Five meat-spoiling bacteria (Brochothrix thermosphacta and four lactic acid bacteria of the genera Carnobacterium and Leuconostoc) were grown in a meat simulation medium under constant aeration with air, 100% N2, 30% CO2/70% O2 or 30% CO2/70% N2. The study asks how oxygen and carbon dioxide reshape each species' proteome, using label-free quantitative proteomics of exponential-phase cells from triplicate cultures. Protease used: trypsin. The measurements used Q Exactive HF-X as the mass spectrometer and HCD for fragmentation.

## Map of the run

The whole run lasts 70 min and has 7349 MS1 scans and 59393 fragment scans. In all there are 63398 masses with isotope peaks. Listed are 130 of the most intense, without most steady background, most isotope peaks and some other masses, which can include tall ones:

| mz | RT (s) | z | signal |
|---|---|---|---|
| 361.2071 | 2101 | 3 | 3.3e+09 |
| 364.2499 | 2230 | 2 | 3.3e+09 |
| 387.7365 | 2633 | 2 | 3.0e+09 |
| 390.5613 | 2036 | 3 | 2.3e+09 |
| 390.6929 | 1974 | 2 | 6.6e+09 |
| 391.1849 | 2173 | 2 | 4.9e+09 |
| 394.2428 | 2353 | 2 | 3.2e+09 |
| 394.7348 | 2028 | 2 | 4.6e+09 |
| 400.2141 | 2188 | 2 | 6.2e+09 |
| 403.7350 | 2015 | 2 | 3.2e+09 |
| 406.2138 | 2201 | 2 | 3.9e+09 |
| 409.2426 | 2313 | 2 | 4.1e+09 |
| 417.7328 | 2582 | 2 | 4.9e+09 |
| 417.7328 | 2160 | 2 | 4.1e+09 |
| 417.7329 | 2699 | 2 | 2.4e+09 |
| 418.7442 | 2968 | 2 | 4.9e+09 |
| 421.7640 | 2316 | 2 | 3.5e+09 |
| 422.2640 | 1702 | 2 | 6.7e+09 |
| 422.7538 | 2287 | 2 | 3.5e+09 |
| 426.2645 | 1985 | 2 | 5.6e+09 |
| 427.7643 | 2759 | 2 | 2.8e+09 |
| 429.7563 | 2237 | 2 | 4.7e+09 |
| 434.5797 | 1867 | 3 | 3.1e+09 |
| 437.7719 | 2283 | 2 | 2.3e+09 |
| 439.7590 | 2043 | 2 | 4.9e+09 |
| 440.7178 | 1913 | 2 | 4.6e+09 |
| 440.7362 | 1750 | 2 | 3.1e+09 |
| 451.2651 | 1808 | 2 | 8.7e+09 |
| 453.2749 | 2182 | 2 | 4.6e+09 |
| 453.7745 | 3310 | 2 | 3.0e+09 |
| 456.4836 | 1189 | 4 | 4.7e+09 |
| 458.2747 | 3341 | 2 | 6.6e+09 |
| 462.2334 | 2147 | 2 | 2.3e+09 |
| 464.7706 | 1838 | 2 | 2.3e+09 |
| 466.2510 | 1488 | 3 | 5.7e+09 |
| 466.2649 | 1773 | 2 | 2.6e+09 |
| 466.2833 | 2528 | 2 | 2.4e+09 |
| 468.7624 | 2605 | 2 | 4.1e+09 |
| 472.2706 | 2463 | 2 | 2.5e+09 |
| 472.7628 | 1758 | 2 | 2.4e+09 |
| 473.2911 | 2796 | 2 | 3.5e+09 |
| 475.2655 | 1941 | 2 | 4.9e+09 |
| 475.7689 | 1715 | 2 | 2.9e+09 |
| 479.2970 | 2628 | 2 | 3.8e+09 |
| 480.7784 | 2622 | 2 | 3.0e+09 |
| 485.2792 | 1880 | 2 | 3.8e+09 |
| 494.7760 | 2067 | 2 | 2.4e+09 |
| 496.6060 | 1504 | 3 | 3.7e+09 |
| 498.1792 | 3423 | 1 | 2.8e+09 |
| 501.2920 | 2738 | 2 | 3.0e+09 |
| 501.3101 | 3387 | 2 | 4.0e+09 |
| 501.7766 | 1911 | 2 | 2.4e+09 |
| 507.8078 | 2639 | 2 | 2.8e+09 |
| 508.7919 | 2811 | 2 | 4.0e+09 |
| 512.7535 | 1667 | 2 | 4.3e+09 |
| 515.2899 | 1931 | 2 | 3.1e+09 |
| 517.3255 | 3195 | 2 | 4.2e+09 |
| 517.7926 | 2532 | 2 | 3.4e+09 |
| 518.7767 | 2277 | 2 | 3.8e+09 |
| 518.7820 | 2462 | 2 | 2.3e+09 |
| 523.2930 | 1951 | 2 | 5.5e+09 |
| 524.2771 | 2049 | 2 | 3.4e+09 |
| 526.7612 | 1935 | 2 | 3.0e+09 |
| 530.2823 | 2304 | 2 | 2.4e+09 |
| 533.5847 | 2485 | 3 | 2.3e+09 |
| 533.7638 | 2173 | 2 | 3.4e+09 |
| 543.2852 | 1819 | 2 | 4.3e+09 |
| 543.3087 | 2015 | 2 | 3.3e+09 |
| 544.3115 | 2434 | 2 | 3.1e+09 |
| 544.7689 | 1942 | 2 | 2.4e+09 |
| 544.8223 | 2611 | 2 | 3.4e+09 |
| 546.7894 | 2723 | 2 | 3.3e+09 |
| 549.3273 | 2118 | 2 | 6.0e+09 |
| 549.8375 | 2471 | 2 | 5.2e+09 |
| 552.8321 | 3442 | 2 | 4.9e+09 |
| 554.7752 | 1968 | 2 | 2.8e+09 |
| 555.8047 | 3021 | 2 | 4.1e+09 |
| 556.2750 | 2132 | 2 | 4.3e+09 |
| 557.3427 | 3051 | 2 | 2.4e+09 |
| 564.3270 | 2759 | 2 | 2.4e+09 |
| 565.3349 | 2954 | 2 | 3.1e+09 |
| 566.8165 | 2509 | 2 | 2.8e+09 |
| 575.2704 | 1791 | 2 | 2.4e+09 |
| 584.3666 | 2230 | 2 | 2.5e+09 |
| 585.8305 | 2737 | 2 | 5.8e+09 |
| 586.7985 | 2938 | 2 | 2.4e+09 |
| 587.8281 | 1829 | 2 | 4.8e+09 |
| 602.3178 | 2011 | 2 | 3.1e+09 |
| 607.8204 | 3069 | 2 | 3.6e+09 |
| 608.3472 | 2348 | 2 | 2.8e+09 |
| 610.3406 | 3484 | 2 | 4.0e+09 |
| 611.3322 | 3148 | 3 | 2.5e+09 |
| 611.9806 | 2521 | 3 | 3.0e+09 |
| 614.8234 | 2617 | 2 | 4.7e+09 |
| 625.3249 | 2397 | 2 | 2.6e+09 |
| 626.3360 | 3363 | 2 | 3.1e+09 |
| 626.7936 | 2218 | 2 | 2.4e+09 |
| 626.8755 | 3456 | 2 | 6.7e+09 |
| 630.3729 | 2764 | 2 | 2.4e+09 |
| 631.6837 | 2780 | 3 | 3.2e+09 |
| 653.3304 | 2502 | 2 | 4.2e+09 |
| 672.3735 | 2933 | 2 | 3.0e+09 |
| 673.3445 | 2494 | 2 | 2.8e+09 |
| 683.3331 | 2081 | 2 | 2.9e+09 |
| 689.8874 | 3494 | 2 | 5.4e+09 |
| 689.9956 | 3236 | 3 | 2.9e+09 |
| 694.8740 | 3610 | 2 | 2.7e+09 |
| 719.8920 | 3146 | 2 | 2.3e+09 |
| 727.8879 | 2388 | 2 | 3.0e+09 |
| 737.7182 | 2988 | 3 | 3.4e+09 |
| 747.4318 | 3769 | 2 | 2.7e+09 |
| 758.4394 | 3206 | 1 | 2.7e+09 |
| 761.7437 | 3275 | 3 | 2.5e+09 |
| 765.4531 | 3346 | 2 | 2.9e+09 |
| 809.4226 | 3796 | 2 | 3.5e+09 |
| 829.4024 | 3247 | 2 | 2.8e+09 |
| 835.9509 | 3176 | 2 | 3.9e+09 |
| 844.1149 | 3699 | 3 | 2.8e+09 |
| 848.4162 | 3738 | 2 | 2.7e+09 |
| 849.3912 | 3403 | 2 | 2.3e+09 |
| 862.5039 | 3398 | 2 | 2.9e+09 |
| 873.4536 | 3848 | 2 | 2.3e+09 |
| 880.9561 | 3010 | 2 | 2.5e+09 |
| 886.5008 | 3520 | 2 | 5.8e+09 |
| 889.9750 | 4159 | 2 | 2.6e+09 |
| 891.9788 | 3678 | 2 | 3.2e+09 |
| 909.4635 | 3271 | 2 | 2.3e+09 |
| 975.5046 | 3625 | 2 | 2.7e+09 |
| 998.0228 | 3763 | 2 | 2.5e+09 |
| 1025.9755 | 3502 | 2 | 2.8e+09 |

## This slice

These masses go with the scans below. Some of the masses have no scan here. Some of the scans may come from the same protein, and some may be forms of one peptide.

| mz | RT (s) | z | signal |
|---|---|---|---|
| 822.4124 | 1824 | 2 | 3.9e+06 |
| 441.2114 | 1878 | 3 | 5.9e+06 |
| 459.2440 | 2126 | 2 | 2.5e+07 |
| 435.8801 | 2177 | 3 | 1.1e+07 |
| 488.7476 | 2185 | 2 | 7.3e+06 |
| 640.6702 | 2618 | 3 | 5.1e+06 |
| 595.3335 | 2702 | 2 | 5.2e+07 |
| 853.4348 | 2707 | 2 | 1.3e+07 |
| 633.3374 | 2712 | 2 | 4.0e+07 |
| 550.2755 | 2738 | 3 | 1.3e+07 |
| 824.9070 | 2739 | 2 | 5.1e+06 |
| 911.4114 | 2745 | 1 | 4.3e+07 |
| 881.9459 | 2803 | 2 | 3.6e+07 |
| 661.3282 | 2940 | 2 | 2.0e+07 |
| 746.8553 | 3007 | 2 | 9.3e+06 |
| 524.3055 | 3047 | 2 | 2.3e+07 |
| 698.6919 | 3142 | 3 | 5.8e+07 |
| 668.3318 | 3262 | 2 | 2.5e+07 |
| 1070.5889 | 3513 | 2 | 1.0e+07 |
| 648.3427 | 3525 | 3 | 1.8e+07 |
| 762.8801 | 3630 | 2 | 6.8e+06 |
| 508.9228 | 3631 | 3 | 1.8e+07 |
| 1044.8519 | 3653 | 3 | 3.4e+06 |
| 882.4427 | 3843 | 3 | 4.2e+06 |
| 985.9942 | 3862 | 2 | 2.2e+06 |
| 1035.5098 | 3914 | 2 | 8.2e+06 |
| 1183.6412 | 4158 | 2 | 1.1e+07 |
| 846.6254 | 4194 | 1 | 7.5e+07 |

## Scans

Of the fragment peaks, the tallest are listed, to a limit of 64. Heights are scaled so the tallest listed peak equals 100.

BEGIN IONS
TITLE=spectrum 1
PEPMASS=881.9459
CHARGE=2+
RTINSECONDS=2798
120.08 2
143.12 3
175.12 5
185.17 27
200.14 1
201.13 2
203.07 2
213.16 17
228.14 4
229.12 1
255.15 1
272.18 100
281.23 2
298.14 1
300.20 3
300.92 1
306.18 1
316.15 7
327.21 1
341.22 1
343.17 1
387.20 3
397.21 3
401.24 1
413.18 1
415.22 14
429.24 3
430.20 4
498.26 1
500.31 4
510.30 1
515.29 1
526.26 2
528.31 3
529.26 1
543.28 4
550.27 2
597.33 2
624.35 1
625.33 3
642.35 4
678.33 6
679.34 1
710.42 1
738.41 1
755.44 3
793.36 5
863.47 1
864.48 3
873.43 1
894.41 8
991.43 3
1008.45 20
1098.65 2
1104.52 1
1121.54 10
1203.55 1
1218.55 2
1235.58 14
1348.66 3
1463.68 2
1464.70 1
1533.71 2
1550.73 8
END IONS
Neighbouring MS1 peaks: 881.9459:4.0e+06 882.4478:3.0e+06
Proposed peptide: VISDLNLNTDQYDPR (confidence 99%)
Protein: ATP-dependent DNA helicase (pcrA, A0A9Q3XTY1)
Peak identities:
- y1, 175.12
- y2, 272.18
- y3, 387.20
- y4, 550.27
- y5, 678.33
- y6, 793.36
- y7, 894.41
- y8, 1008.45
- y9, 1121.54
- y10, 1235.58
- y11, 1348.66
- y13, 1550.73
- b2, 213.16
- b3, 300.20
- b4, 415.22
- b5, 528.31
- b6, 642.35
- b7, 755.44
- y2-NH3, 255.15
- y8-NH3, 991.43
- y9-NH3, 1104.52
- y10-NH3, 1218.55
- y13-NH3, 1533.71
- b4-H2O, 397.21
- b5-H2O, 510.30
- b6-H2O, 624.35
- b6-NH3, 625.33
- b7-NH3, 738.41
- a2, 185.17
- a5, 500.31
- prec-NH3^2, 873.43
- internal LN-CO, 200.14
- internal IS, 201.13
- internal SD, 203.07
- internal LN, 228.14
- internal DL, 229.12
- internal ISD-H2O, 298.14
- internal ISD, 316.15
- internal LNL, 341.22
- internal DLN, 343.17
- internal ISDL, 429.24
- internal SDLN, 430.20

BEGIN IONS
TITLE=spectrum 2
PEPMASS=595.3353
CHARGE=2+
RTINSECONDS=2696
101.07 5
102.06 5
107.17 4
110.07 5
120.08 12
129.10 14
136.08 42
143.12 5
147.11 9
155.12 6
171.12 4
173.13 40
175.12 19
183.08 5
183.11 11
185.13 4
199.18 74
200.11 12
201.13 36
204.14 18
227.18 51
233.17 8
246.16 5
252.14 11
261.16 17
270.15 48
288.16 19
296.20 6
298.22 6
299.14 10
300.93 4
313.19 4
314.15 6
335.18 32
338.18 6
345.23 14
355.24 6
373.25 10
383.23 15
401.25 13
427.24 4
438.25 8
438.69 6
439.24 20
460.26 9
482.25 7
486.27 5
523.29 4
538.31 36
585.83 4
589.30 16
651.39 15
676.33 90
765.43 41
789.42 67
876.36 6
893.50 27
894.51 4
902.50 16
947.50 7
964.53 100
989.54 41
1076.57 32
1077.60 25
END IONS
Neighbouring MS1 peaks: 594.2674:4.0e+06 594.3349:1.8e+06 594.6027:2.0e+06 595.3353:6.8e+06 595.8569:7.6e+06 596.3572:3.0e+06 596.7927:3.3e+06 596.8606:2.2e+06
Proposed peptide: ISSLLSEDVAR (confidence 99%)
Protein: ATP-dependent DNA helicase (pcrA, A0A9Q3XTY1)
Peak identities:
- y1, 175.12
- y2, 246.16
- y3, 345.23
- y4, 460.26
- y5, 589.30
- y6, 676.33
- y7, 789.42
- y8, 902.50
- y9, 989.54
- y10, 1076.57
- b2, 201.13
- b3, 288.16
- b4, 401.25
- y9-H2O^2, 486.27
- b2-H2O, 183.11
- b3-H2O, 270.15
- b4-H2O, 383.23
- a2, 173.13
- a4, 373.25
- internal VA-CO, 143.12
- internal VA, 171.12
- Imm-E, 102.06
Likely interfering peptide: ILAQNIVTYR (2+, m/z 595.86): b2 227.18, b3 298.22, y3 439.24, y4 538.31, y5 651.39, y6 765.43, y7 893.50, y8 964.53

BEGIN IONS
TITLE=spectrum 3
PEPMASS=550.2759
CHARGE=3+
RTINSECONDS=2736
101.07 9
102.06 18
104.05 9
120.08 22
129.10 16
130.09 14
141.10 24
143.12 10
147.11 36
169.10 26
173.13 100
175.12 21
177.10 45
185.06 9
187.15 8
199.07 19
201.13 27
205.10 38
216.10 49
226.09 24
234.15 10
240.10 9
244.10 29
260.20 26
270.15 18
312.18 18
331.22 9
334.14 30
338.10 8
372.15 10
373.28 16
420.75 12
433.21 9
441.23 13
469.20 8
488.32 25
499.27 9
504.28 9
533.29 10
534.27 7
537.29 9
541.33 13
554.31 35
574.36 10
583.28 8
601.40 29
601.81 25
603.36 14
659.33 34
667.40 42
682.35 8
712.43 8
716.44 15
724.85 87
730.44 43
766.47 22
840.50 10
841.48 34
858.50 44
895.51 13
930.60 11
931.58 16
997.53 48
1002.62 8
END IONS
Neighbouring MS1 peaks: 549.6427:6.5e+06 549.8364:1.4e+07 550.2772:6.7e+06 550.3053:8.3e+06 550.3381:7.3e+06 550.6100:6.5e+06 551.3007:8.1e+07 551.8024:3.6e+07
Proposed peptide: SLMDEELLEEERR (confidence 99%)
Protein: ATP-dependent DNA helicase (pcrA, A0A9Q3XTY1)
Peak identities:
- y1, 175.12
- y2, 331.22
- y8^2, 537.29
- y9^2, 601.81
- y10^2, 659.33
- y11^2, 724.85
- b2, 201.13
- a2, 173.13
- Imm-E, 102.06
- Imm-M, 104.05
Likely interfering peptide: GFEVILEHR (2+, m/z 550.31): b2 205.10, y2 312.18, b3 334.14, b4 433.21, y3 441.23, y4 554.31, y5 667.40, y6 766.47, y7 895.51

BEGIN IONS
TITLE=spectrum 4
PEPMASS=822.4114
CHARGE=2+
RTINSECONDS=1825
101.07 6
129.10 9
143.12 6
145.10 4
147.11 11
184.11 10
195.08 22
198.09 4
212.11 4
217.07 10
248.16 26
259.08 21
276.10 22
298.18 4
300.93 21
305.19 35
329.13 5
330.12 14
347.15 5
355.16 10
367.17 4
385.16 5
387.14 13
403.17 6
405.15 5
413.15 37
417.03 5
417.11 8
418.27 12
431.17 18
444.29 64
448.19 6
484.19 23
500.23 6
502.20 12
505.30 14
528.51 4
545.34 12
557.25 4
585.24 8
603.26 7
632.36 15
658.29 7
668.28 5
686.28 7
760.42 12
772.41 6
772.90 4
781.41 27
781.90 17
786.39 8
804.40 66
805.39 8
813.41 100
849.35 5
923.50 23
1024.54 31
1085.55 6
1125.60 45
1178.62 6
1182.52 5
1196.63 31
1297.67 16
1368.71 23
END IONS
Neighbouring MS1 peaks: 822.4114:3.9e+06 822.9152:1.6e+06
Proposed peptide: QM(+15.99)ATATTYQSTPVTK (confidence 99%)
Protein: ATP-dependent DNA helicase (pcrA, A0A9Q3XTY1)
Peak identities:
- y1, 147.11
- y2, 248.16
- y4, 444.29
- y5, 545.34
- y6, 632.36
- y7, 760.42
- y8, 923.50
- y9, 1024.54
- y10, 1125.60
- y11, 1196.63
- y12, 1297.67
- y13, 1368.71
- b2, 276.10
- b3, 347.15
- b4, 448.19
- y1-H2O, 129.10
- y11-H2O, 1178.62
- b2-CH4SO, 212.11
- b2-NH3, 259.08
- b3-H2O, 329.13
- b3-NH3, 330.12
- b4-NH3, 431.17
- b5-NH3, 502.20
- b6-NH3, 603.26
- b11-H2O, 1182.52
- a1, 101.07
- prec-H2O^2, 813.41
- internal TPV, 298.18

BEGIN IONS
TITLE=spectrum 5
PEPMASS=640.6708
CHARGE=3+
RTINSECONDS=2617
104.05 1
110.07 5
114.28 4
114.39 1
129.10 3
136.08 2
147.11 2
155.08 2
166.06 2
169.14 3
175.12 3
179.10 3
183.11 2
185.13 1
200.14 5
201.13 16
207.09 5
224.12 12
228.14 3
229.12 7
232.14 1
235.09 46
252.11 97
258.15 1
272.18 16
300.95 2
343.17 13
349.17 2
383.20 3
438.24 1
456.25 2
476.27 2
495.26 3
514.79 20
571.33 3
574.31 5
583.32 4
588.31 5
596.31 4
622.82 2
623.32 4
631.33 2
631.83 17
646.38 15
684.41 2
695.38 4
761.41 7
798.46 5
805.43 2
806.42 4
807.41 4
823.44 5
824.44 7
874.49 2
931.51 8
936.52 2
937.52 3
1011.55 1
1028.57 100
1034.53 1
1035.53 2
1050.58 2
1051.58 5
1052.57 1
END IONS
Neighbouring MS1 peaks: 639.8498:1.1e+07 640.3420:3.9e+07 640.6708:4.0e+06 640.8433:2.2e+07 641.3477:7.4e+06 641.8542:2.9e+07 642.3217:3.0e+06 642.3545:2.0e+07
Proposed peptide: RVISDLNLNTDQYDPR selected as M+1 (confidence 55%); else something else (confidence 45%)
Protein: ATP-dependent DNA helicase (pcrA, A0A9Q3XTY1), if the peptide is right
Peak identities:
- y1, 175.12
- y2, 272.18
- b5, 571.33
- b6, 684.41
- b7, 798.46
- Imm-Y, 136.08

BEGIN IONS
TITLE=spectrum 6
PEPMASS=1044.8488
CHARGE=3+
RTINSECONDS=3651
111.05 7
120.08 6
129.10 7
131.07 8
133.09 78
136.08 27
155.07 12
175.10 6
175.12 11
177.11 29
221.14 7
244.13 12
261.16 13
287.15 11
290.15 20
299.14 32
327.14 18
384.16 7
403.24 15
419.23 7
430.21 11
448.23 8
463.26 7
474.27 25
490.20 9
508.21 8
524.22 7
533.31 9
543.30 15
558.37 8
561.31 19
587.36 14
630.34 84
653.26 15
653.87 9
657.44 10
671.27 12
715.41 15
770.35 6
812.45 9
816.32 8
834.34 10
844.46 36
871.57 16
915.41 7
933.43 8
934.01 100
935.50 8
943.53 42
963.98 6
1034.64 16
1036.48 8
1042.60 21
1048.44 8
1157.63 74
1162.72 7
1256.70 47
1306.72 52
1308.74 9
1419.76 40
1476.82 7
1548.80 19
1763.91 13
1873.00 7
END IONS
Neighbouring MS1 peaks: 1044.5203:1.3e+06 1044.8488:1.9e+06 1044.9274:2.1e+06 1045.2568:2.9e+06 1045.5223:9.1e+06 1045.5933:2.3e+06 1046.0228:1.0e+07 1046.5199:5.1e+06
Proposed peptide: QFEYLHVDEYQDTN(+0.98)DAQYTIVNLLAK selected as M+1 (confidence 35%); else QFEYLHVDEYQ(+0.98)DTNDAQYTIVNLLAK selected as M+1 (confidence 10%); else QFEYLHVDEYQDTNDAQYTIVNLLAK selected as M+2 (confidence 10%); else YFEYRGYQVNYVSNFTDVDDKIIQR (confidence 5%); else something else (confidence 40%)
Protein: ATP-dependent DNA helicase (pcrA, A0A9Q3XTY1), if the peptide is right
Peak identities, taking the likeliest candidate:
- y5, 558.37
- y6, 657.44
- y8, 871.57
- y9, 1034.64
- y1-H2O, 129.10
- Imm-F, 120.08
- Imm-Y, 136.08

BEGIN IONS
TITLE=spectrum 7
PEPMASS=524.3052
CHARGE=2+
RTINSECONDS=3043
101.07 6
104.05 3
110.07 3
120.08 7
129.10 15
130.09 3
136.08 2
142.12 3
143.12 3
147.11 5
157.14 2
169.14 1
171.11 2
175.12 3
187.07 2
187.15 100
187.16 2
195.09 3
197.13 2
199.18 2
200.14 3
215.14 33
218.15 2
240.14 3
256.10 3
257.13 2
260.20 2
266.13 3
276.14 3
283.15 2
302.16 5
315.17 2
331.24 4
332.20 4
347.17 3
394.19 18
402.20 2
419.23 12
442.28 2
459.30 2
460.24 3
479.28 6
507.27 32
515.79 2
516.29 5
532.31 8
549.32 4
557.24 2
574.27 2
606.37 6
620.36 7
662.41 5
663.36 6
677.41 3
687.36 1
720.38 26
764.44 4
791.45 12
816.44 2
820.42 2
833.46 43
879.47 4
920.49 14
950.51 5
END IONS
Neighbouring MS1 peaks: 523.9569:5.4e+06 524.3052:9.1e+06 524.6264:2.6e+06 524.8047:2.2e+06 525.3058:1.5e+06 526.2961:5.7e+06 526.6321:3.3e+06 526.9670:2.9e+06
Proposed peptide: TILGMISNAK (confidence 99%)
Protein: ATP-dependent DNA helicase (pcrA, A0A9Q3XTY1)
Peak identities:
- y1, 147.11
- y2, 218.15
- y3, 332.20
- y4, 419.23
- y5, 532.31
- y6, 663.36
- y7, 720.38
- y8, 833.46
- b2, 215.14
- b5, 516.29
- y1-H2O, 129.10
- y1-NH3, 130.09
- y2-H2O, 200.14
- y3-NH3, 315.17
- y4-NH3, 402.20
- y8-NH3, 816.44
- b2-H2O, 197.13
- a2, 187.15
- prec-NH3^2, 515.79
- internal LG-CO, 143.12
- internal LG, 171.11
- internal LGM, 302.16
- Imm-M, 104.05
Likely interfering peptide: HGAQLLADSAFQALK (3+, m/z 523.96): b2 195.09, y2 260.20, b3 266.13, y3 331.24, b4 394.19, y4 459.30, b5 507.27, y5 606.37, y6 677.41, y7 764.44, y8 879.47, y9 950.51

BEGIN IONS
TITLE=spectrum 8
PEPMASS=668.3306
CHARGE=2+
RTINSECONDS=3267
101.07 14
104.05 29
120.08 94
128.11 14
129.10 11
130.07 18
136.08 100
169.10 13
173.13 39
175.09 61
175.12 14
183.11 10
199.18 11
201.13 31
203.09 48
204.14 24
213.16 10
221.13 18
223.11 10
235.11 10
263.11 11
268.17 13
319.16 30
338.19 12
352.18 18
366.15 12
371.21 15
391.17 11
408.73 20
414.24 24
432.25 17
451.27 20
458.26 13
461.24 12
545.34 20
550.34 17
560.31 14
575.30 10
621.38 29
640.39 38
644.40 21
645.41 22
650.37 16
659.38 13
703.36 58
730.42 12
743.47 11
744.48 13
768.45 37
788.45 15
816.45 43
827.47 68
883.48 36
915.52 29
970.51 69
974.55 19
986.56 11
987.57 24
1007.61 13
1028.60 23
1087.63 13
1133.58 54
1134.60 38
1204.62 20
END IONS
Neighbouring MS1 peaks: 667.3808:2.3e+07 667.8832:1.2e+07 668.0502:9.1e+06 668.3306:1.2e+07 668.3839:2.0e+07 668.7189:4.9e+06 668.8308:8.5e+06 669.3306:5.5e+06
Proposed peptide: MAYSDFAVLYR (confidence 99%)
Protein: ATP-dependent DNA helicase (pcrA, A0A9Q3XTY1)
Peak identities:
- y1, 175.12
- y2, 338.19
- y3, 451.27
- y4, 550.34
- y5, 621.38
- y6, 768.45
- y7, 883.48
- y8, 970.51
- y9, 1133.58
- y10, 1204.62
- b2, 203.09
- b3, 366.15
- a2, 175.09
- internal VL, 213.16
- internal AY, 235.11
- internal DF, 263.11
- Imm-M, 104.05
- Imm-F, 120.08
- Imm-Y, 136.08
Likely interfering peptide: RYPSAQIVLFPAVVQGEK (3+, m/z 668.05): y4 461.24, y5 560.31, b5 575.30, y6 659.38, b6 703.36, y7 730.42, b7 816.45, y8 827.47, b8 915.52, y9 974.55, b9 1028.60, y10 1087.63

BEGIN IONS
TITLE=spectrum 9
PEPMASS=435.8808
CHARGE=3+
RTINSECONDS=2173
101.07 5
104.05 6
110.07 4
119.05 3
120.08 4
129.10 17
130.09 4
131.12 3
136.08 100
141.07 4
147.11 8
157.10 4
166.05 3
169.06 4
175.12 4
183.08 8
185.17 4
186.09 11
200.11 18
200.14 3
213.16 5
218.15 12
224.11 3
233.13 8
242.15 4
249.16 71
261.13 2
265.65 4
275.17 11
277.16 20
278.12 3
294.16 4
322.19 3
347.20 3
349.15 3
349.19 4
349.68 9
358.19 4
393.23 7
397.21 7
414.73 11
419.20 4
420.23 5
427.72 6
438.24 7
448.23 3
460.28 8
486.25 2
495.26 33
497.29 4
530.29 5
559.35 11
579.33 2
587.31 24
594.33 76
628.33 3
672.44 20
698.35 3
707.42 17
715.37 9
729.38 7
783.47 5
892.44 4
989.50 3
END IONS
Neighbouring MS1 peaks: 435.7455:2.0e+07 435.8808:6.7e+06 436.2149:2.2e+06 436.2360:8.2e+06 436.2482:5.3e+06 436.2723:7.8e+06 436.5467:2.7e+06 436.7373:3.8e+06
Proposed peptide: ANMPYTMVGGHK (confidence 99%)
Protein: ATP-dependent DNA helicase (pcrA, A0A9Q3XTY1)
Peak identities:
- y1, 147.11
- y5, 497.29
- y6, 628.33
- y7, 729.38
- y8, 892.44
- y9, 989.50
- b2, 186.09
- y1-H2O, 129.10
- y1-NH3, 130.09
- y9-H2O^2, 486.25
- b2-NH3, 169.06
- Imm-M, 104.05
- Imm-H, 110.07
- Imm-Y, 136.08
Likely interfering peptide: YLVGYGAK (2+, m/z 435.75): y2 218.15, y3 275.17, b2 277.16, y4 438.24, y5 495.26, y6 594.33, y7 707.42

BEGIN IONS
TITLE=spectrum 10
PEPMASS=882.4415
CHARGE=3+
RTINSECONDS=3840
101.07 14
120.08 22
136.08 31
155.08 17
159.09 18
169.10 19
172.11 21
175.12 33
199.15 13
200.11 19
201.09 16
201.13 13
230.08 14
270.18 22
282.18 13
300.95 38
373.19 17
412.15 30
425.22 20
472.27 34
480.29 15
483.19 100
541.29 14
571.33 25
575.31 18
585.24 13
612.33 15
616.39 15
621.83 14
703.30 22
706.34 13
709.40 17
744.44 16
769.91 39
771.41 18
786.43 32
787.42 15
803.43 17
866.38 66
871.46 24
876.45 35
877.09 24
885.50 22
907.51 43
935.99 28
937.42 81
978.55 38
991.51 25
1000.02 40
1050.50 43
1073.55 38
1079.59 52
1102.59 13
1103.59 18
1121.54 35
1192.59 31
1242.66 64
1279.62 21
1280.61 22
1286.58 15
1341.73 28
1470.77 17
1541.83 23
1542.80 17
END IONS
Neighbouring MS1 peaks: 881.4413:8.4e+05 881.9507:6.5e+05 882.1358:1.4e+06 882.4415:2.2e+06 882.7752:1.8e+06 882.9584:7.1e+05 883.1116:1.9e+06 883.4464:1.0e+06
Proposed peptide: QADNAFQETVAEVYTAYQAELKR (confidence 99%)
Protein: ATP-dependent DNA helicase (pcrA, A0A9Q3XTY1)
Peak identities:
- y1, 175.12
- y5, 616.39
- y6, 744.44
- y7, 907.51
- y8, 978.55
- y9, 1079.59
- y10, 1242.66
- y10^2, 621.83
- y11, 1341.73
- y12, 1470.77
- y13, 1541.83
- y13^2, 771.41
- y15^2, 871.46
- y16^2, 935.99
- y17^2, 1000.02
- y18^2, 1073.55
- b2, 200.11
- y17-NH3^2, 991.51
- b4-NH3, 412.15
- b5-NH3, 483.19
- b12-H2O, 1286.58
- a1, 101.07
- a2, 172.11
- prec-H2O^3, 876.45
- internal AE, 201.09
- internal TV, 201.13
- internal DN, 230.08
- Imm-F, 120.08
- Imm-Y, 136.08

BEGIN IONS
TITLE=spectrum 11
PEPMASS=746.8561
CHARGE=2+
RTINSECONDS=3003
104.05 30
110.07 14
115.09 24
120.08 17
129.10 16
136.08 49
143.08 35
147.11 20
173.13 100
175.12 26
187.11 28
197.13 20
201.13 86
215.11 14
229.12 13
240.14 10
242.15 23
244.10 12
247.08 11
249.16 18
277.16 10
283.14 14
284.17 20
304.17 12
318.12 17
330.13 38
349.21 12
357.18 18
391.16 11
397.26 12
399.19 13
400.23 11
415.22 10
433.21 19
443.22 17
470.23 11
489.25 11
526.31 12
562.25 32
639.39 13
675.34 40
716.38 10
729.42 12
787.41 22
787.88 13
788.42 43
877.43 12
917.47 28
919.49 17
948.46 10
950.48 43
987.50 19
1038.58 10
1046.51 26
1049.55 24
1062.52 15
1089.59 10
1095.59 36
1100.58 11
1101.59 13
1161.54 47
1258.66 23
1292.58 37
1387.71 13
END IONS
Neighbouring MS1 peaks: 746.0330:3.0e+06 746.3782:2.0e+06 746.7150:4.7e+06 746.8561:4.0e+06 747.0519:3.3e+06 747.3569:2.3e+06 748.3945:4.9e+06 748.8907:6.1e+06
Proposed peptide: SLMDEELLEEER (confidence 99%)
Protein: ATP-dependent DNA helicase (pcrA, A0A9Q3XTY1)
Peak identities:
- y1, 175.12
- y2, 304.17
- y3, 433.21
- y4, 562.25
- y5, 675.34
- y6, 788.42
- y7, 917.47
- y8, 1046.51
- y9, 1161.54
- y10, 1292.58
- b2, 201.13
- a2, 173.13
- Imm-M, 104.05

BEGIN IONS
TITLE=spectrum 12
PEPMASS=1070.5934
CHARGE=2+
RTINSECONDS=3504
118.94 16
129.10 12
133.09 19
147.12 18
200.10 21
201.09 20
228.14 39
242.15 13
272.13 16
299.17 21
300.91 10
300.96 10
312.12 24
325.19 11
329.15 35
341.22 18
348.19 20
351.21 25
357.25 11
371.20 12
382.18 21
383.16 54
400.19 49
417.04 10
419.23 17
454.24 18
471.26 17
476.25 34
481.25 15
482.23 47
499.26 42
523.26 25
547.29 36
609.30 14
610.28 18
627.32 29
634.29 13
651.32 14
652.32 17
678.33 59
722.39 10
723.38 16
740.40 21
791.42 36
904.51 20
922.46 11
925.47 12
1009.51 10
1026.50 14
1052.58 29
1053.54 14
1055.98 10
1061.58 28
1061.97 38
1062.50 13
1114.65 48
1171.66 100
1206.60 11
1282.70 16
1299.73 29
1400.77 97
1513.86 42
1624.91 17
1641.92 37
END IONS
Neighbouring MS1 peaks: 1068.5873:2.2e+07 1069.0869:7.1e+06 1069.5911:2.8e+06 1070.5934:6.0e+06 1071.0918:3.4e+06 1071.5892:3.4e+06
Proposed peptide: QAEAVQITQGPLLIMAGAGSGK (confidence 99%)
Protein: ATP-dependent DNA helicase (pcrA, A0A9Q3XTY1)
Peak identities:
- y1, 147.12
- y4, 348.19
- y5, 419.23
- y6, 476.25
- y7, 547.29
- y8, 678.33
- y9, 791.42
- y10, 904.51
- y12, 1114.65
- y13, 1171.66
- y14, 1299.73
- y15, 1400.77
- y16, 1513.86
- y17, 1641.92
- b2, 200.10
- b3, 329.15
- b4, 400.19
- b5, 499.26
- b6, 627.32
- b7, 740.40
- y1-H2O, 129.10
- y14-NH3, 1282.70
- y17-NH3, 1624.91
- b3-NH3, 312.12
- b4-H2O, 382.18
- b4-NH3, 383.16
- b5-H2O, 481.25
- b5-NH3, 482.23
- b6-H2O, 609.30
- b7-H2O, 722.39
- b7-NH3, 723.38
- b10-NH3, 1009.51
- a5, 471.26
- prec-H2O^2, 1061.58
- internal AE, 201.09
- internal VQ, 228.14
- internal QI, 242.15
- internal AEA, 272.13
- internal AVQ, 299.17
- internal VQI, 341.22
- internal AEAV, 371.20

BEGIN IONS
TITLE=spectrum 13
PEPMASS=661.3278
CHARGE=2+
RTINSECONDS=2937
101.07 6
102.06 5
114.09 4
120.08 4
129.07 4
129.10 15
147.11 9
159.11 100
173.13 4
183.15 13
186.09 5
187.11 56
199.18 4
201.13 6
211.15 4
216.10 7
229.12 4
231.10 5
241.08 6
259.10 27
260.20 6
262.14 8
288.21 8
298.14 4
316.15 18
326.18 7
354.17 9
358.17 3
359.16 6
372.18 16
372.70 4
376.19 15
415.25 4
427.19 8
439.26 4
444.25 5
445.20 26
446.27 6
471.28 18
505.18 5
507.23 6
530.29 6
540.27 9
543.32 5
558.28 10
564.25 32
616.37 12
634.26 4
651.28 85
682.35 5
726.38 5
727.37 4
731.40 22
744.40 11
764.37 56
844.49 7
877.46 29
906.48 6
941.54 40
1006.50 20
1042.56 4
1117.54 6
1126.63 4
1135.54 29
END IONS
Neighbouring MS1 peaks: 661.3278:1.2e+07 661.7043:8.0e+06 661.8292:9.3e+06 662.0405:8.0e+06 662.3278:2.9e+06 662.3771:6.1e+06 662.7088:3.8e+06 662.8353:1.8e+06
Proposed peptide: SVEELISGMNDK (confidence 99%)
Protein: ATP-dependent DNA helicase (pcrA, A0A9Q3XTY1)
Peak identities:
- y1, 147.11
- y2, 262.14
- y3, 376.19
- y4, 507.23
- y5, 564.25
- y6, 651.28
- y7, 764.37
- y8, 877.46
- y9, 1006.50
- y10, 1135.54
- b2, 187.11
- b3, 316.15
- b4, 445.20
- b5, 558.28
- y1-H2O, 129.10
- y3-NH3, 359.16
- y6-NH3, 634.26
- y10-H2O, 1117.54
- b3-H2O, 298.14
- b4-H2O, 427.19
- b5-H2O, 540.27
- a2, 159.11
- a5, 530.29
- internal IS-CO, 173.13
- internal IS, 201.13
- internal VE, 229.12
- internal EE-CO, 231.10
- internal EE-H2O, 241.08
- internal EE, 259.10
- internal EEL-H2O, 354.17
- internal VEE, 358.17
- internal EEL, 372.18
- Imm-E, 102.06

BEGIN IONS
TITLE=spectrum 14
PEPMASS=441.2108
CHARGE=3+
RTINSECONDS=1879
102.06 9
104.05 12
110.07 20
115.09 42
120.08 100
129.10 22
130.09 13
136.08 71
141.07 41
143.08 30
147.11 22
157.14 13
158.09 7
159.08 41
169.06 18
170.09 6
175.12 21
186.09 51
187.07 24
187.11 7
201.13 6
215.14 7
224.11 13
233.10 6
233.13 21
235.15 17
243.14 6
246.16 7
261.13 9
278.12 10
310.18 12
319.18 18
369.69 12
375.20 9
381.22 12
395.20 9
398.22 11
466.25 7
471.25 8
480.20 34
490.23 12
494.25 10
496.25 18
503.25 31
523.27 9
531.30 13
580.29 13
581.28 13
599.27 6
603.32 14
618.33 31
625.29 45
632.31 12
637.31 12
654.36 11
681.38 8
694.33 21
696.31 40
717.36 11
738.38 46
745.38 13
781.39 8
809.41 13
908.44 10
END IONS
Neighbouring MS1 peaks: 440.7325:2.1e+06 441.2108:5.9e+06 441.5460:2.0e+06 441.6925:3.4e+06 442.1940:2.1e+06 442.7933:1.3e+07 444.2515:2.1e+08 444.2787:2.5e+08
Against scan 9, this peptide measures about 15.99 Da heavier. Recurring here: that scan's b2 and y1. Moved by the same mass: scan 9's y7 to 745.38, y8 to 908.44.
Proposed peptide: ANMPYTM(+15.99)VGGHK (confidence 99%)
Protein: ATP-dependent DNA helicase (pcrA, A0A9Q3XTY1)
Peak identities:
- y1, 147.11
- y4, 398.22
- y7, 745.38
- y8, 908.44
- y9^2, 503.25
- b2, 186.09
- y1-H2O, 129.10
- y1-NH3, 130.09
- y7-CH4SO, 681.38
- y9-CH4SO^2, 471.25
- y9-H2O^2, 494.25
- b2-NH3, 169.06
- a2, 158.09
- Imm-M, 104.05
- Imm-H, 110.07
- Imm-Y, 136.08
Likely interfering peptide: YNIDEAR (2+, m/z 440.72): y1 175.12, y2 246.16, b2 278.12, y3 375.20, y4 490.23, y5 603.32, y6 717.36

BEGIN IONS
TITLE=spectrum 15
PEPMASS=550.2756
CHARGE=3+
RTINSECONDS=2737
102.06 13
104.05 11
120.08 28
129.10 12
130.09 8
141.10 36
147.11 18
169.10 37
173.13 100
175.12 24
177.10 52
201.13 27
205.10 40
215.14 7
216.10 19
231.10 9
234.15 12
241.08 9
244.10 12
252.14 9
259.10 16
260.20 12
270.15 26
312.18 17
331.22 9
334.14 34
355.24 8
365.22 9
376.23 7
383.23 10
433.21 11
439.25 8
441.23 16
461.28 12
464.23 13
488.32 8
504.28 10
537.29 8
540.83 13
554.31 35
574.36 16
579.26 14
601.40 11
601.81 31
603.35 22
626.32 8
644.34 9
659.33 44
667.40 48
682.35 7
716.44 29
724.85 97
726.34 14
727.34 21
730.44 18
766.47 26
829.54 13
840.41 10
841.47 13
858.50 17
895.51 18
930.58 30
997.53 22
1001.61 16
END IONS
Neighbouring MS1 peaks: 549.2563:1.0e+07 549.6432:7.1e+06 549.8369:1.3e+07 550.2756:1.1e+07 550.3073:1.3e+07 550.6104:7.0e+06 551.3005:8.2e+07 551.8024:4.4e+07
The same precursor as scan 3 and at about the same time. Shared peaks include that scan's b2, y1, y2, y8^2, y9^2, y10^2 and y11^2.
Proposed peptide: SLMDEELLEEERR (confidence 99%)
Protein: ATP-dependent DNA helicase (pcrA, A0A9Q3XTY1)
Peak identities:
- y1, 175.12
- y2, 331.22
- y8^2, 537.29
- y9^2, 601.81
- y10^2, 659.33
- y11^2, 724.85
- b2, 201.13
- a2, 173.13
- Imm-E, 102.06
- Imm-M, 104.05
Likely interfering peptide: GFEVILEHR (2+, m/z 550.31): b2 205.10, y2 312.18, b3 334.14, b4 433.21, y3 441.23, y4 554.31, y5 667.40, y6 766.47, y7 895.51

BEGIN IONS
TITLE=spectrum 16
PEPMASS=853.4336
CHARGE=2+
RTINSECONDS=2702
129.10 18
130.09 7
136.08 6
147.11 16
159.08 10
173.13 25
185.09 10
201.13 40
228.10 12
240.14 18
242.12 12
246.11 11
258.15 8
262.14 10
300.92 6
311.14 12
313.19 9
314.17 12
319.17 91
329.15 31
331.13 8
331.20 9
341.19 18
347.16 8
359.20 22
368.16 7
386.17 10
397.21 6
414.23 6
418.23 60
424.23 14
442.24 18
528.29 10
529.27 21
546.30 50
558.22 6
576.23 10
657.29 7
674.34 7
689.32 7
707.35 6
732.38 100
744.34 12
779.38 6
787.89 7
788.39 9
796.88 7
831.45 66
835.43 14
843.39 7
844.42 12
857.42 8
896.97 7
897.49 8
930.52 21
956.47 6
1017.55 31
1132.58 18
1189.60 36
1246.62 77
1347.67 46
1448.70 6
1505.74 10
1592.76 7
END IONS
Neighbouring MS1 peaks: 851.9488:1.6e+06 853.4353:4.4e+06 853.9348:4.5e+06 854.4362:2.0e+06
Proposed peptide: ISGTTGGDSVVWQVGDK (confidence 99%)
Protein: ATP-dependent DNA helicase (pcrA, A0A9Q3XTY1)
Peak identities:
- y1, 147.11
- y2, 262.14
- y3, 319.17
- y4, 418.23
- y5, 546.30
- y6, 732.38
- y7, 831.45
- y8, 930.52
- y9, 1017.55
- y10, 1132.58
- y11, 1189.60
- y12, 1246.62
- y13, 1347.67
- y13^2, 674.34
- y15, 1505.74
- y16, 1592.76
- y16^2, 796.88
- b2, 201.13
- b3, 258.15
- b4, 359.20
- b8, 689.32
- y1-H2O, 129.10
- y1-NH3, 130.09
- y5-H2O, 528.29
- y5-NH3, 529.27
- y16-H2O^2, 787.89
- y16-NH3^2, 788.39
- b3-H2O, 240.14
- b4-H2O, 341.19
- b5-H2O, 442.24
- b10-H2O, 857.42
- b11-H2O, 956.47
- a2, 173.13
- a4, 331.20
- prec-H2O^2, 844.42
- internal GT, 159.08
- internal SGT-H2O, 228.10
- internal SGT, 246.11
- internal TGGD, 331.13
- internal SGTT, 347.16

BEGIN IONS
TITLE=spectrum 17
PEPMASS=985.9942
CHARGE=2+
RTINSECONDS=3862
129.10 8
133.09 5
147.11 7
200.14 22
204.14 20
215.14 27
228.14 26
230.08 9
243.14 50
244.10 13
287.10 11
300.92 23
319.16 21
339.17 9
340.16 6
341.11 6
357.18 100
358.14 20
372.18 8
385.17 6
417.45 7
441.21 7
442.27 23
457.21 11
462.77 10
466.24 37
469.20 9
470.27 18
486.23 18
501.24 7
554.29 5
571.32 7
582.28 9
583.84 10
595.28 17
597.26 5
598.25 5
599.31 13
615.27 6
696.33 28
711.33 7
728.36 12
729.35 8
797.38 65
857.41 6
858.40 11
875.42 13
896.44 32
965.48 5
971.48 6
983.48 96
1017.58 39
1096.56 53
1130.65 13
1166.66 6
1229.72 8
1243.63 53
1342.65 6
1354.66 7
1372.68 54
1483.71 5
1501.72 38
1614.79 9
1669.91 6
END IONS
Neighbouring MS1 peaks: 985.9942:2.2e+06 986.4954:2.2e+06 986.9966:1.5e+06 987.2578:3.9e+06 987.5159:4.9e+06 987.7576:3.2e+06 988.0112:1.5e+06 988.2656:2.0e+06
Proposed peptide: LENLEEFLSVTTEFDGK (confidence 99%)
Protein: ATP-dependent DNA helicase (pcrA, A0A9Q3XTY1)
Peak identities:
- y1, 147.11
- y2, 204.14
- y3, 319.16
- y4, 466.24
- y5, 595.28
- y6, 696.33
- y7, 797.38
- y8, 896.44
- y9, 983.48
- y10, 1096.56
- y11, 1243.63
- y12, 1372.68
- y13, 1501.72
- b2, 243.14
- b3, 357.18
- b4, 470.27
- b5, 599.31
- b6, 728.36
- b7, 875.42
- y1-H2O, 129.10
- y9-H2O, 965.48
- y12-H2O, 1354.66
- y13-H2O, 1483.71
- b3-H2O, 339.17
- b3-NH3, 340.16
- b5-NH3, 582.28
- b6-NH3, 711.33
- b7-H2O, 857.41
- b7-NH3, 858.40
- b8-NH3, 971.48
- a2, 215.14
- a4, 442.27
- a5, 571.32
- internal NL-CO, 200.14
- internal NL, 228.14
- internal EN, 244.10
- internal LEE, 372.18
- internal ENLE, 486.23

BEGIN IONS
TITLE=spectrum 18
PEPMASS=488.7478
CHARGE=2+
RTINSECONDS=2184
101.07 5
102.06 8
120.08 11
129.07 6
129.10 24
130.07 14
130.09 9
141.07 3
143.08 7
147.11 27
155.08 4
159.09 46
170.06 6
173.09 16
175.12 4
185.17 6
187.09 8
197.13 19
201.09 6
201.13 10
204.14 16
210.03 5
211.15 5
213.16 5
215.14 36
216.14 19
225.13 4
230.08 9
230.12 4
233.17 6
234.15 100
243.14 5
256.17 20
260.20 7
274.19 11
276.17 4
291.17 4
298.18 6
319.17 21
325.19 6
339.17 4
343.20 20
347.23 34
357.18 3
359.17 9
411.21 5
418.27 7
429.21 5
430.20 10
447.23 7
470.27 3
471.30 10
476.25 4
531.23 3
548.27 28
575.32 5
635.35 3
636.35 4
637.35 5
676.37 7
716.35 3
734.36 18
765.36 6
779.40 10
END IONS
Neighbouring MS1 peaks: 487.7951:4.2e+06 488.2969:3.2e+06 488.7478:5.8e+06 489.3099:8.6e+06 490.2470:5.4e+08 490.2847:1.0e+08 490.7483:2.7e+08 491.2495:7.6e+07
Proposed peptide: ELWTQN(+0.98)GK (confidence 99%)
Protein: ATP-dependent DNA helicase (pcrA, A0A9Q3XTY1)
Peak identities:
- y1, 147.11
- y2, 204.14
- y3, 319.17
- y4, 447.23
- y5, 548.27
- y6, 734.36
- b2, 243.14
- b3, 429.21
- y1-H2O, 129.10
- y1-NH3, 130.09
- y4-NH3, 430.20
- y6-H2O, 716.35
- y6-NH3^2, 359.17
- b2-H2O, 225.13
- b3-H2O, 411.21
- a1, 102.06
- a2, 215.14
- internal WTQN(+0.98), 531.23
- Imm-Q, 101.07
- Imm-W, 159.09

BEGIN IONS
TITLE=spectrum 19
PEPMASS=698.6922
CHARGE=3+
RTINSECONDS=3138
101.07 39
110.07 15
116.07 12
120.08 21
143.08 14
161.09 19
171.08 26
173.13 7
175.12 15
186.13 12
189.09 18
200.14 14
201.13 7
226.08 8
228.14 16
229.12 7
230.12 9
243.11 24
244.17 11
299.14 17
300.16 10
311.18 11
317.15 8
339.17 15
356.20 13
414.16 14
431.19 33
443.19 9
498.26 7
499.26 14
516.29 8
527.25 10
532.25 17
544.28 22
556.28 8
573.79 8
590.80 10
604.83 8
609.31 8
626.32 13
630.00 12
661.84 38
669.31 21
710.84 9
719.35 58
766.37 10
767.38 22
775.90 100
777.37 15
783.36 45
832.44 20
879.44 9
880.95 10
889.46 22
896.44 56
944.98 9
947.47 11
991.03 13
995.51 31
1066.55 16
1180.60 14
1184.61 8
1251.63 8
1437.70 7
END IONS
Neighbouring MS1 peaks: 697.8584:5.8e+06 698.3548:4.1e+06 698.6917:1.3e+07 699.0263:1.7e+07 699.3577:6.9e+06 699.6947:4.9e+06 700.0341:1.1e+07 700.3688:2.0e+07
Proposed peptide: STQNILDAANAVINHNNER (confidence 99%)
Protein: ATP-dependent DNA helicase (pcrA, A0A9Q3XTY1)
Peak identities:
- y1, 175.12
- y4, 532.25
- y5, 669.31
- y6, 783.36
- y7, 896.44
- y8, 995.51
- y8^2, 498.26
- y9, 1066.55
- y10, 1180.60
- y10^2, 590.80
- y11, 1251.63
- y11^2, 626.32
- y12^2, 661.84
- y13, 1437.70
- y13^2, 719.35
- y14^2, 775.90
- y15^2, 832.44
- y16^2, 889.46
- b2, 189.09
- b3, 317.15
- b4, 431.19
- b5, 544.28
- y13-NH3^2, 710.84
- y14-NH3^2, 767.38
- y16-NH3^2, 880.95
- y17-NH3^2, 944.98
- b2-H2O, 171.08
- b3-H2O, 299.14
- b4-NH3, 414.16
- b5-NH3, 527.25
- a2, 161.09
- internal AA, 143.08
- internal NI-CO, 200.14
- internal LD-CO, 201.13
- internal NI, 228.14
- internal LD, 229.12
- internal TQ, 230.12
- internal QN, 243.11
- internal LDA, 300.16
- internal QNI, 356.20
- Imm-Q, 101.07
- Imm-H, 110.07

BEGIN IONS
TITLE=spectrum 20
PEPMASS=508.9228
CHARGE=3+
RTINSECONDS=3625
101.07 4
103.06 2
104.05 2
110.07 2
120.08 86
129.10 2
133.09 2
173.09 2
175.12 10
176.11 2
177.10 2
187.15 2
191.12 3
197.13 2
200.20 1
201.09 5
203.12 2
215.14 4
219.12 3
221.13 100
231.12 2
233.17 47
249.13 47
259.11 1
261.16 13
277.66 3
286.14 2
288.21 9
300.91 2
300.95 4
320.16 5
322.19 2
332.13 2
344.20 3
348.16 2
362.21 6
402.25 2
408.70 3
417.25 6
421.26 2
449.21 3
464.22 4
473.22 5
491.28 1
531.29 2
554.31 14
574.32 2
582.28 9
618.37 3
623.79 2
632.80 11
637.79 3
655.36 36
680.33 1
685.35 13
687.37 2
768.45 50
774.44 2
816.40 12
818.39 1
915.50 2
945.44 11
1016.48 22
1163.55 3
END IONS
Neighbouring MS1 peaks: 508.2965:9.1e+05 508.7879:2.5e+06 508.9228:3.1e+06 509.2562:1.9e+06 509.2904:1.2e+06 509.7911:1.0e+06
Proposed peptide: FLTFAEMMHELR (confidence 99%)
Protein: ATP-dependent DNA helicase (pcrA, A0A9Q3XTY1)
Peak identities:
- y1, 175.12
- y2, 288.21
- y3, 417.25
- y4, 554.31
- y4^2, 277.66
- y5, 685.35
- y6, 816.40
- y6^2, 408.70
- y7, 945.44
- y7^2, 473.22
- y8, 1016.48
- y9, 1163.55
- y9^2, 582.28
- y10^2, 632.80
- b2, 261.16
- b3, 362.21
- y7-H2O^2, 464.22
- y10-H2O^2, 623.79
- y11-H2O^2, 680.33
- b3-H2O, 344.20
- b4-H2O, 491.28
- a2, 233.17
- internal AE-CO, 173.09
- internal LT-CO, 187.15
- internal FA-CO, 191.12
- internal LT-H2O, 197.13
- internal AE, 201.09
- internal LT, 215.14
- internal FA, 219.12
- internal TF-CO, 221.13
- internal TF-H2O, 231.12
- internal TF, 249.13
- internal TFA, 320.16
- internal AEM, 332.13
- internal FAE, 348.16
- internal TFAE, 449.21
- Imm-M, 104.05
- Imm-H, 110.07
- Imm-F, 120.08

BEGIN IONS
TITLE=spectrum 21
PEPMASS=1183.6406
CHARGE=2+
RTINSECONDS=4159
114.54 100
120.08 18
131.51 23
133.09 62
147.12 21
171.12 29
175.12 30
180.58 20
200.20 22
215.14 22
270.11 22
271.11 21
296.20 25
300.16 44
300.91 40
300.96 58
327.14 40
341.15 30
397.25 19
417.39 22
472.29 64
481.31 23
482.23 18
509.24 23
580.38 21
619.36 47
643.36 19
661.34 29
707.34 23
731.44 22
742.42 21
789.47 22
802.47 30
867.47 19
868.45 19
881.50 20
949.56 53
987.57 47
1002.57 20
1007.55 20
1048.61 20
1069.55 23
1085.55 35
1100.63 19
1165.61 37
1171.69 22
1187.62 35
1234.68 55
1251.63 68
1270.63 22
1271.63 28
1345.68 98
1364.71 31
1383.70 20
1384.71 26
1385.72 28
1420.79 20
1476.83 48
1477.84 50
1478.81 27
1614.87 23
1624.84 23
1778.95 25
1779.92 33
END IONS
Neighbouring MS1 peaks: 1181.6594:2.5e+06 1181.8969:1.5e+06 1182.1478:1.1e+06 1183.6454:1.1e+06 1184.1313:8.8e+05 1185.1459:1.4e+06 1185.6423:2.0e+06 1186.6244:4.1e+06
Proposed peptide: GLEFPVVFLIGM(+15.99)EEGIFPLSR (confidence 99%)
Protein: ATP-dependent DNA helicase (pcrA, A0A9Q3XTY1)
Peak identities:
- y1, 175.12
- y4, 472.29
- y5, 619.36
- y7, 789.47
- y11, 1251.63
- y12, 1364.71
- y14, 1624.84
- b2, 171.12
- b3, 300.16
- b6, 643.36
- b7, 742.42
- b9, 1002.57
- y11-CH4SO, 1187.62
- internal PVV, 296.20
- Imm-F, 120.08

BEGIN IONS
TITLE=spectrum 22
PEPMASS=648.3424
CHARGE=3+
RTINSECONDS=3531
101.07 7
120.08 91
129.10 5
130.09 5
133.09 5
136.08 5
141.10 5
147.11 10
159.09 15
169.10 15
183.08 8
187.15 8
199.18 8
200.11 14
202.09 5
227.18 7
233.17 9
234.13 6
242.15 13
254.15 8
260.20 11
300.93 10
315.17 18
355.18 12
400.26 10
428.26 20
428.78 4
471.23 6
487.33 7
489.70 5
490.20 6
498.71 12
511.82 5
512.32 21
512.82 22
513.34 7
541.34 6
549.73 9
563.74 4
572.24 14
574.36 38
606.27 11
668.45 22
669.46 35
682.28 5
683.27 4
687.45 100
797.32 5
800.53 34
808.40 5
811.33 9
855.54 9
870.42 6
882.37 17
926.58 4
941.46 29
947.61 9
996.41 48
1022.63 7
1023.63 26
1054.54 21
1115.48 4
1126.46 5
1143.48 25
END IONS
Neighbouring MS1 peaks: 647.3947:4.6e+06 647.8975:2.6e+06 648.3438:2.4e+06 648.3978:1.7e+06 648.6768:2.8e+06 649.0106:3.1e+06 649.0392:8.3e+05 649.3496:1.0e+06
Proposed peptide: AQTEHDEANFILSNILK (confidence 99%)
Protein: ATP-dependent DNA helicase (pcrA, A0A9Q3XTY1)
Peak identities:
- y1, 147.11
- y2, 260.20
- y3^2, 187.15
- y4, 487.33
- y5, 574.36
- y6, 687.45
- y7, 800.53
- y8, 947.61
- b2, 200.11
- b6, 682.28
- b7, 811.33
- b8, 882.37
- b9, 996.41
- b9^2, 498.71
- b10, 1143.48
- b10^2, 572.24
- y1-H2O, 129.10
- y1-NH3, 130.09
- b2-NH3, 183.08
- b9-H2O^2, 489.70
- b9-NH3^2, 490.20
- b10-NH3, 1126.46
- b10-NH3^2, 563.74
- a10, 1115.48
- internal IL-CO, 199.18
- internal SN, 202.09
- internal IL, 227.18
- internal LSN, 315.17
- internal ILSN, 428.26
- Imm-Q, 101.07
- Imm-F, 120.08

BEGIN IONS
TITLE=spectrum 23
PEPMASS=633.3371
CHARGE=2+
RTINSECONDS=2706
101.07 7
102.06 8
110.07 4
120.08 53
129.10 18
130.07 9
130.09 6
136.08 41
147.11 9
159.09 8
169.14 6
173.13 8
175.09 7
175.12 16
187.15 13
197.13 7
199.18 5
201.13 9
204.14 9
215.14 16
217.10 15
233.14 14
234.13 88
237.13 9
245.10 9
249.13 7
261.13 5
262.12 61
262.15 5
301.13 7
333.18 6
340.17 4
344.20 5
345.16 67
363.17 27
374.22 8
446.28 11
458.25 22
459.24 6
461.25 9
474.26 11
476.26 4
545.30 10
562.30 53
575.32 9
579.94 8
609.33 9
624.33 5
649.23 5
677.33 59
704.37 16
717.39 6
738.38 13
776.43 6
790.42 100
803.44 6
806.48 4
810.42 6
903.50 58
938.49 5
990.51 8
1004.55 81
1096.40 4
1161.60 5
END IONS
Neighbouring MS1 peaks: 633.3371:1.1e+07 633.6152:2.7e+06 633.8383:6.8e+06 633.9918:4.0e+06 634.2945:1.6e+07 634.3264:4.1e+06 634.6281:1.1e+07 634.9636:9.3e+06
Proposed peptide: NFTIIDTSAQR (confidence 99%)
Protein: ATP-dependent DNA helicase (pcrA, A0A9Q3XTY1)
Peak identities:
- y1, 175.12
- y3, 374.22
- y4, 461.25
- y5, 562.30
- y6, 677.33
- y7, 790.42
- y8, 903.50
- y9, 1004.55
- b2, 262.12
- b3, 363.17
- b4, 476.26
- b6, 704.37
- b2-NH3, 245.10
- b3-H2O, 345.16
- b4-H2O, 458.25
- a2, 234.13
- prec-H2O^2, 624.33
- internal TI-CO, 187.15
- internal TI-H2O, 197.13
- internal TI, 215.14
- internal FT, 249.13
- Imm-Q, 101.07
- Imm-F, 120.08

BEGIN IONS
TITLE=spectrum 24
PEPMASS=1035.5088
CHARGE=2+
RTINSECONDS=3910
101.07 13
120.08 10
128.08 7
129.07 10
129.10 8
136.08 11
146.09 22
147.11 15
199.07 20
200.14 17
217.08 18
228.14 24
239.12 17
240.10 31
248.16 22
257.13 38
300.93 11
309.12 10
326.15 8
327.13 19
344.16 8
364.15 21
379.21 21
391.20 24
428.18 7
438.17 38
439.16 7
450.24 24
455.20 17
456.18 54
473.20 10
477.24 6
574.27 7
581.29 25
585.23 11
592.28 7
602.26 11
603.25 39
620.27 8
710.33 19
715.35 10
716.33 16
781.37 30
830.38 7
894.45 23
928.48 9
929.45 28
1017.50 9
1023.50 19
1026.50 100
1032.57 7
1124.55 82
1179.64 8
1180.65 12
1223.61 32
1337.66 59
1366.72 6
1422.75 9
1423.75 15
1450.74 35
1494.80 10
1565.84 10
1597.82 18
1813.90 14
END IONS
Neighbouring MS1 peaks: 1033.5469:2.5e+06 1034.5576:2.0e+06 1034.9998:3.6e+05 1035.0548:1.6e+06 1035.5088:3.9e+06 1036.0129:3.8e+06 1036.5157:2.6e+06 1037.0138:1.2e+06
Proposed peptide: QQSEFLNVTELAEMAMTK (confidence 99%)
Protein: ATP-dependent DNA helicase (pcrA, A0A9Q3XTY1)
Peak identities:
- y1, 147.11
- y2, 248.16
- y3, 379.21
- y4, 450.24
- y5, 581.29
- y6, 710.33
- y7, 781.37
- y8, 894.45
- y9, 1023.50
- y10, 1124.55
- y11, 1223.61
- y12, 1337.66
- y13, 1450.74
- y14, 1597.82
- y16, 1813.90
- b2, 257.13
- b3, 344.16
- b4, 473.20
- b5, 620.27
- y1-H2O, 129.10
- b2-H2O, 239.12
- b2-NH3, 240.10
- b3-H2O, 326.15
- b3-NH3, 327.13
- b4-H2O, 455.20
- b4-NH3, 456.18
- b5-H2O, 602.26
- b5-NH3, 603.25
- b6-H2O, 715.35
- b6-NH3, 716.33
- b7-NH3, 830.38
- b8-NH3, 929.45
- a1, 101.07
- a5, 592.28
- prec-H2O^2, 1026.50
- internal SE-H2O, 199.07
- internal SE, 217.08
- internal SEF, 364.15
- Imm-F, 120.08
Likely interfering peptide: NIYLAAGWFSDTQEVLLK (2+, m/z 1034.55): b2 228.14, b3 391.20, y9 1032.57, y10 1179.64, y12 1422.75

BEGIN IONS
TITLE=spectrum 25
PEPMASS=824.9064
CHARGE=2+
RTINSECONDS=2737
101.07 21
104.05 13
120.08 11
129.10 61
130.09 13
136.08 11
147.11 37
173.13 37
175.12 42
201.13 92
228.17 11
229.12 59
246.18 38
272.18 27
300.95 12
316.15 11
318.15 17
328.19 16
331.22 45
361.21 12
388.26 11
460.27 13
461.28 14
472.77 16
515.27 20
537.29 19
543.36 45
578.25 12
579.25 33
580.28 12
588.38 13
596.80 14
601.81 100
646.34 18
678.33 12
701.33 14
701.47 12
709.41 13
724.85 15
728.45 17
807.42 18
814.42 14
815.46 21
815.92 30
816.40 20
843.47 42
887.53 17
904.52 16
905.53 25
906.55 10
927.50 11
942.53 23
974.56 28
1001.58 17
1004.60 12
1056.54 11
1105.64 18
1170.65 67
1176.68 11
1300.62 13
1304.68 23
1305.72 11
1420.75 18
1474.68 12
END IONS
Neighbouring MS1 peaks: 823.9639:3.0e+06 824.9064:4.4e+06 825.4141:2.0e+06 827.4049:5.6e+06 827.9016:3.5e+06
Same neutral mass as scan 15, at another charge and at about the same time. The peaks in common include that scan's b2, y1, y2, y8^2, y9^2 and y11^2.
Proposed peptide: SLMDEELLEEERR (confidence 99%)
Protein: ATP-dependent DNA helicase (pcrA, A0A9Q3XTY1)
Peak identities:
- y1, 175.12
- y2, 331.22
- y3, 460.27
- y7^2, 472.77
- y8^2, 537.29
- y9^2, 601.81
- y11^2, 724.85
- b2, 201.13
- y5-NH3, 701.33
- y6-NH3, 814.42
- y7-NH3, 927.50
- y8-NH3, 1056.54
- y10-NH3, 1300.62
- a2, 173.13
- Imm-M, 104.05

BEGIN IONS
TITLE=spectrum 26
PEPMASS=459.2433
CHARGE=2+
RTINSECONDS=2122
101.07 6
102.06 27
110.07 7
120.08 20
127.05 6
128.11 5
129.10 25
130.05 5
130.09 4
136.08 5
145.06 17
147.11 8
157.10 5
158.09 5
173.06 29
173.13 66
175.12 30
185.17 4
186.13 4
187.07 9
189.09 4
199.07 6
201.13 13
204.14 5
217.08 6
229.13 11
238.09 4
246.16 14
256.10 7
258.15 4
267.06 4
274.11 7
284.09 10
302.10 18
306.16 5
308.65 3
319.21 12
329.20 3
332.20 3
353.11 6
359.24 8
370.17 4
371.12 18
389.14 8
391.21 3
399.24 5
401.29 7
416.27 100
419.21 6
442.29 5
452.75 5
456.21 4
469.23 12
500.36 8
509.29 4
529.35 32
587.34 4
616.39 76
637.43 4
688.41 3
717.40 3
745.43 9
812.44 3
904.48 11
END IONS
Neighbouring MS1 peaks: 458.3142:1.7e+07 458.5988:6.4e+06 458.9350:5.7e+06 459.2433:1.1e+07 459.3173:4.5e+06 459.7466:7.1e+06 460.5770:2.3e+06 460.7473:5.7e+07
Proposed peptide: DGESIGLAR (confidence 99%)
Protein: ATP-dependent DNA helicase (pcrA, A0A9Q3XTY1)
Peak identities:
- y1, 175.12
- y2, 246.16
- y3, 359.24
- y4, 416.27
- y5, 529.35
- y6, 616.39
- y7, 745.43
- b2, 173.06
- b3, 302.10
- b4, 389.14
- y1-NH3, 158.09
- y2-NH3, 229.13
- y4-NH3, 399.24
- b3-H2O, 284.09
- b4-H2O, 371.12
- a2, 145.06
- a3, 274.11
- internal GE, 187.07
- internal ES-CO, 189.09
- internal ES-H2O, 199.07
- internal ES, 217.08
- Imm-E, 102.06
Likely interfering peptide: TVGVISEDKIQGK (3+, m/z 458.60): y1 147.11, b2 201.13, y2 204.14, b3 258.15, y3 332.20, y6 688.41, y8 904.48

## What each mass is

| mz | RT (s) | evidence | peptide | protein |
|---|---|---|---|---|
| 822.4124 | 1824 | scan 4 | QM(+15.99)ATATTYQSTPVTK | pcrA |
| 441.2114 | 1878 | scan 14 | ANMPYTM(+15.99)VGGHK | pcrA |
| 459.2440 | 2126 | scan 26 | DGESIGLAR | pcrA |
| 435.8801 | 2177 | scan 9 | ANMPYTMVGGHK | pcrA |
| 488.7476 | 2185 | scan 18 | ELWTQN(+0.98)GK | pcrA |
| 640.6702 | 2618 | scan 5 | RVISDLNLNTDQYDPR selected as M+1 (uncertain) | pcrA, if the peptide is right |
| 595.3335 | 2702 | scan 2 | ISSLLSEDVAR | pcrA |
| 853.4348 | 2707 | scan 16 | ISGTTGGDSVVWQVGDK | pcrA |
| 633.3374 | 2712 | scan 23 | NFTIIDTSAQR | pcrA |
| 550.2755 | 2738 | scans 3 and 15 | SLMDEELLEEERR | pcrA |
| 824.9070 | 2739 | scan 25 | SLMDEELLEEERR | pcrA |
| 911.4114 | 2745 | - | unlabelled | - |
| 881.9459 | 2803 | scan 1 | VISDLNLNTDQYDPR | pcrA |
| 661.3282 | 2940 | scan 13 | SVEELISGMNDK | pcrA |
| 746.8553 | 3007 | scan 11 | SLMDEELLEEER | pcrA |
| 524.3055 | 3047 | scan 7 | TILGMISNAK | pcrA |
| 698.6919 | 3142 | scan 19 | STQNILDAANAVINHNNER | pcrA |
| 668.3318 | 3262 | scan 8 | MAYSDFAVLYR | pcrA |
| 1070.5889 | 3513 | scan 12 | QAEAVQITQGPLLIMAGAGSGK | pcrA |
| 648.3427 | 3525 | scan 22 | AQTEHDEANFILSNILK | pcrA |
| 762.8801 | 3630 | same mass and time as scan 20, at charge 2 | FLTFAEMMHELR | pcrA |
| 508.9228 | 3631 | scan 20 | FLTFAEMMHELR | pcrA |
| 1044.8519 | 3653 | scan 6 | QFEYLHVDEYQDTN(+0.98)DAQYTIVNLLAK selected as M+1 (only a guess) | pcrA, if the peptide is right |
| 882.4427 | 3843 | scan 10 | QADNAFQETVAEVYTAYQAELKR | pcrA |
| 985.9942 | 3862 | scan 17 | LENLEEFLSVTTEFDGK | pcrA |
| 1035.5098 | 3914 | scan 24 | QQSEFLNVTELAEMAMTK | pcrA |
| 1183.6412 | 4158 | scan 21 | GLEFPVVFLIGM(+15.99)EEGIFPLSR | pcrA |
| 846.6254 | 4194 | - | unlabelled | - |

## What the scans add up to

- Scans 1, 2, 3, 4, 7, 8, 9, 10, 11, 12, 13, 14, 15, 16, 17, 18, 19, 20, 21, 22, 23, 24, 25 and 26: 21 peptides of ATP-dependent DNA helicase (pcrA, A0A9Q3XTY1). These scans cover residues 2-35, 74-84, 102-121, 127-151, 163-185, 287-305, 309-316, 325-341, 348-358, 373-384, 461-490, 509-525, 570-603, 669-683 and 685-701 of its 747 residues. Scans 5 and 6 may belong here too.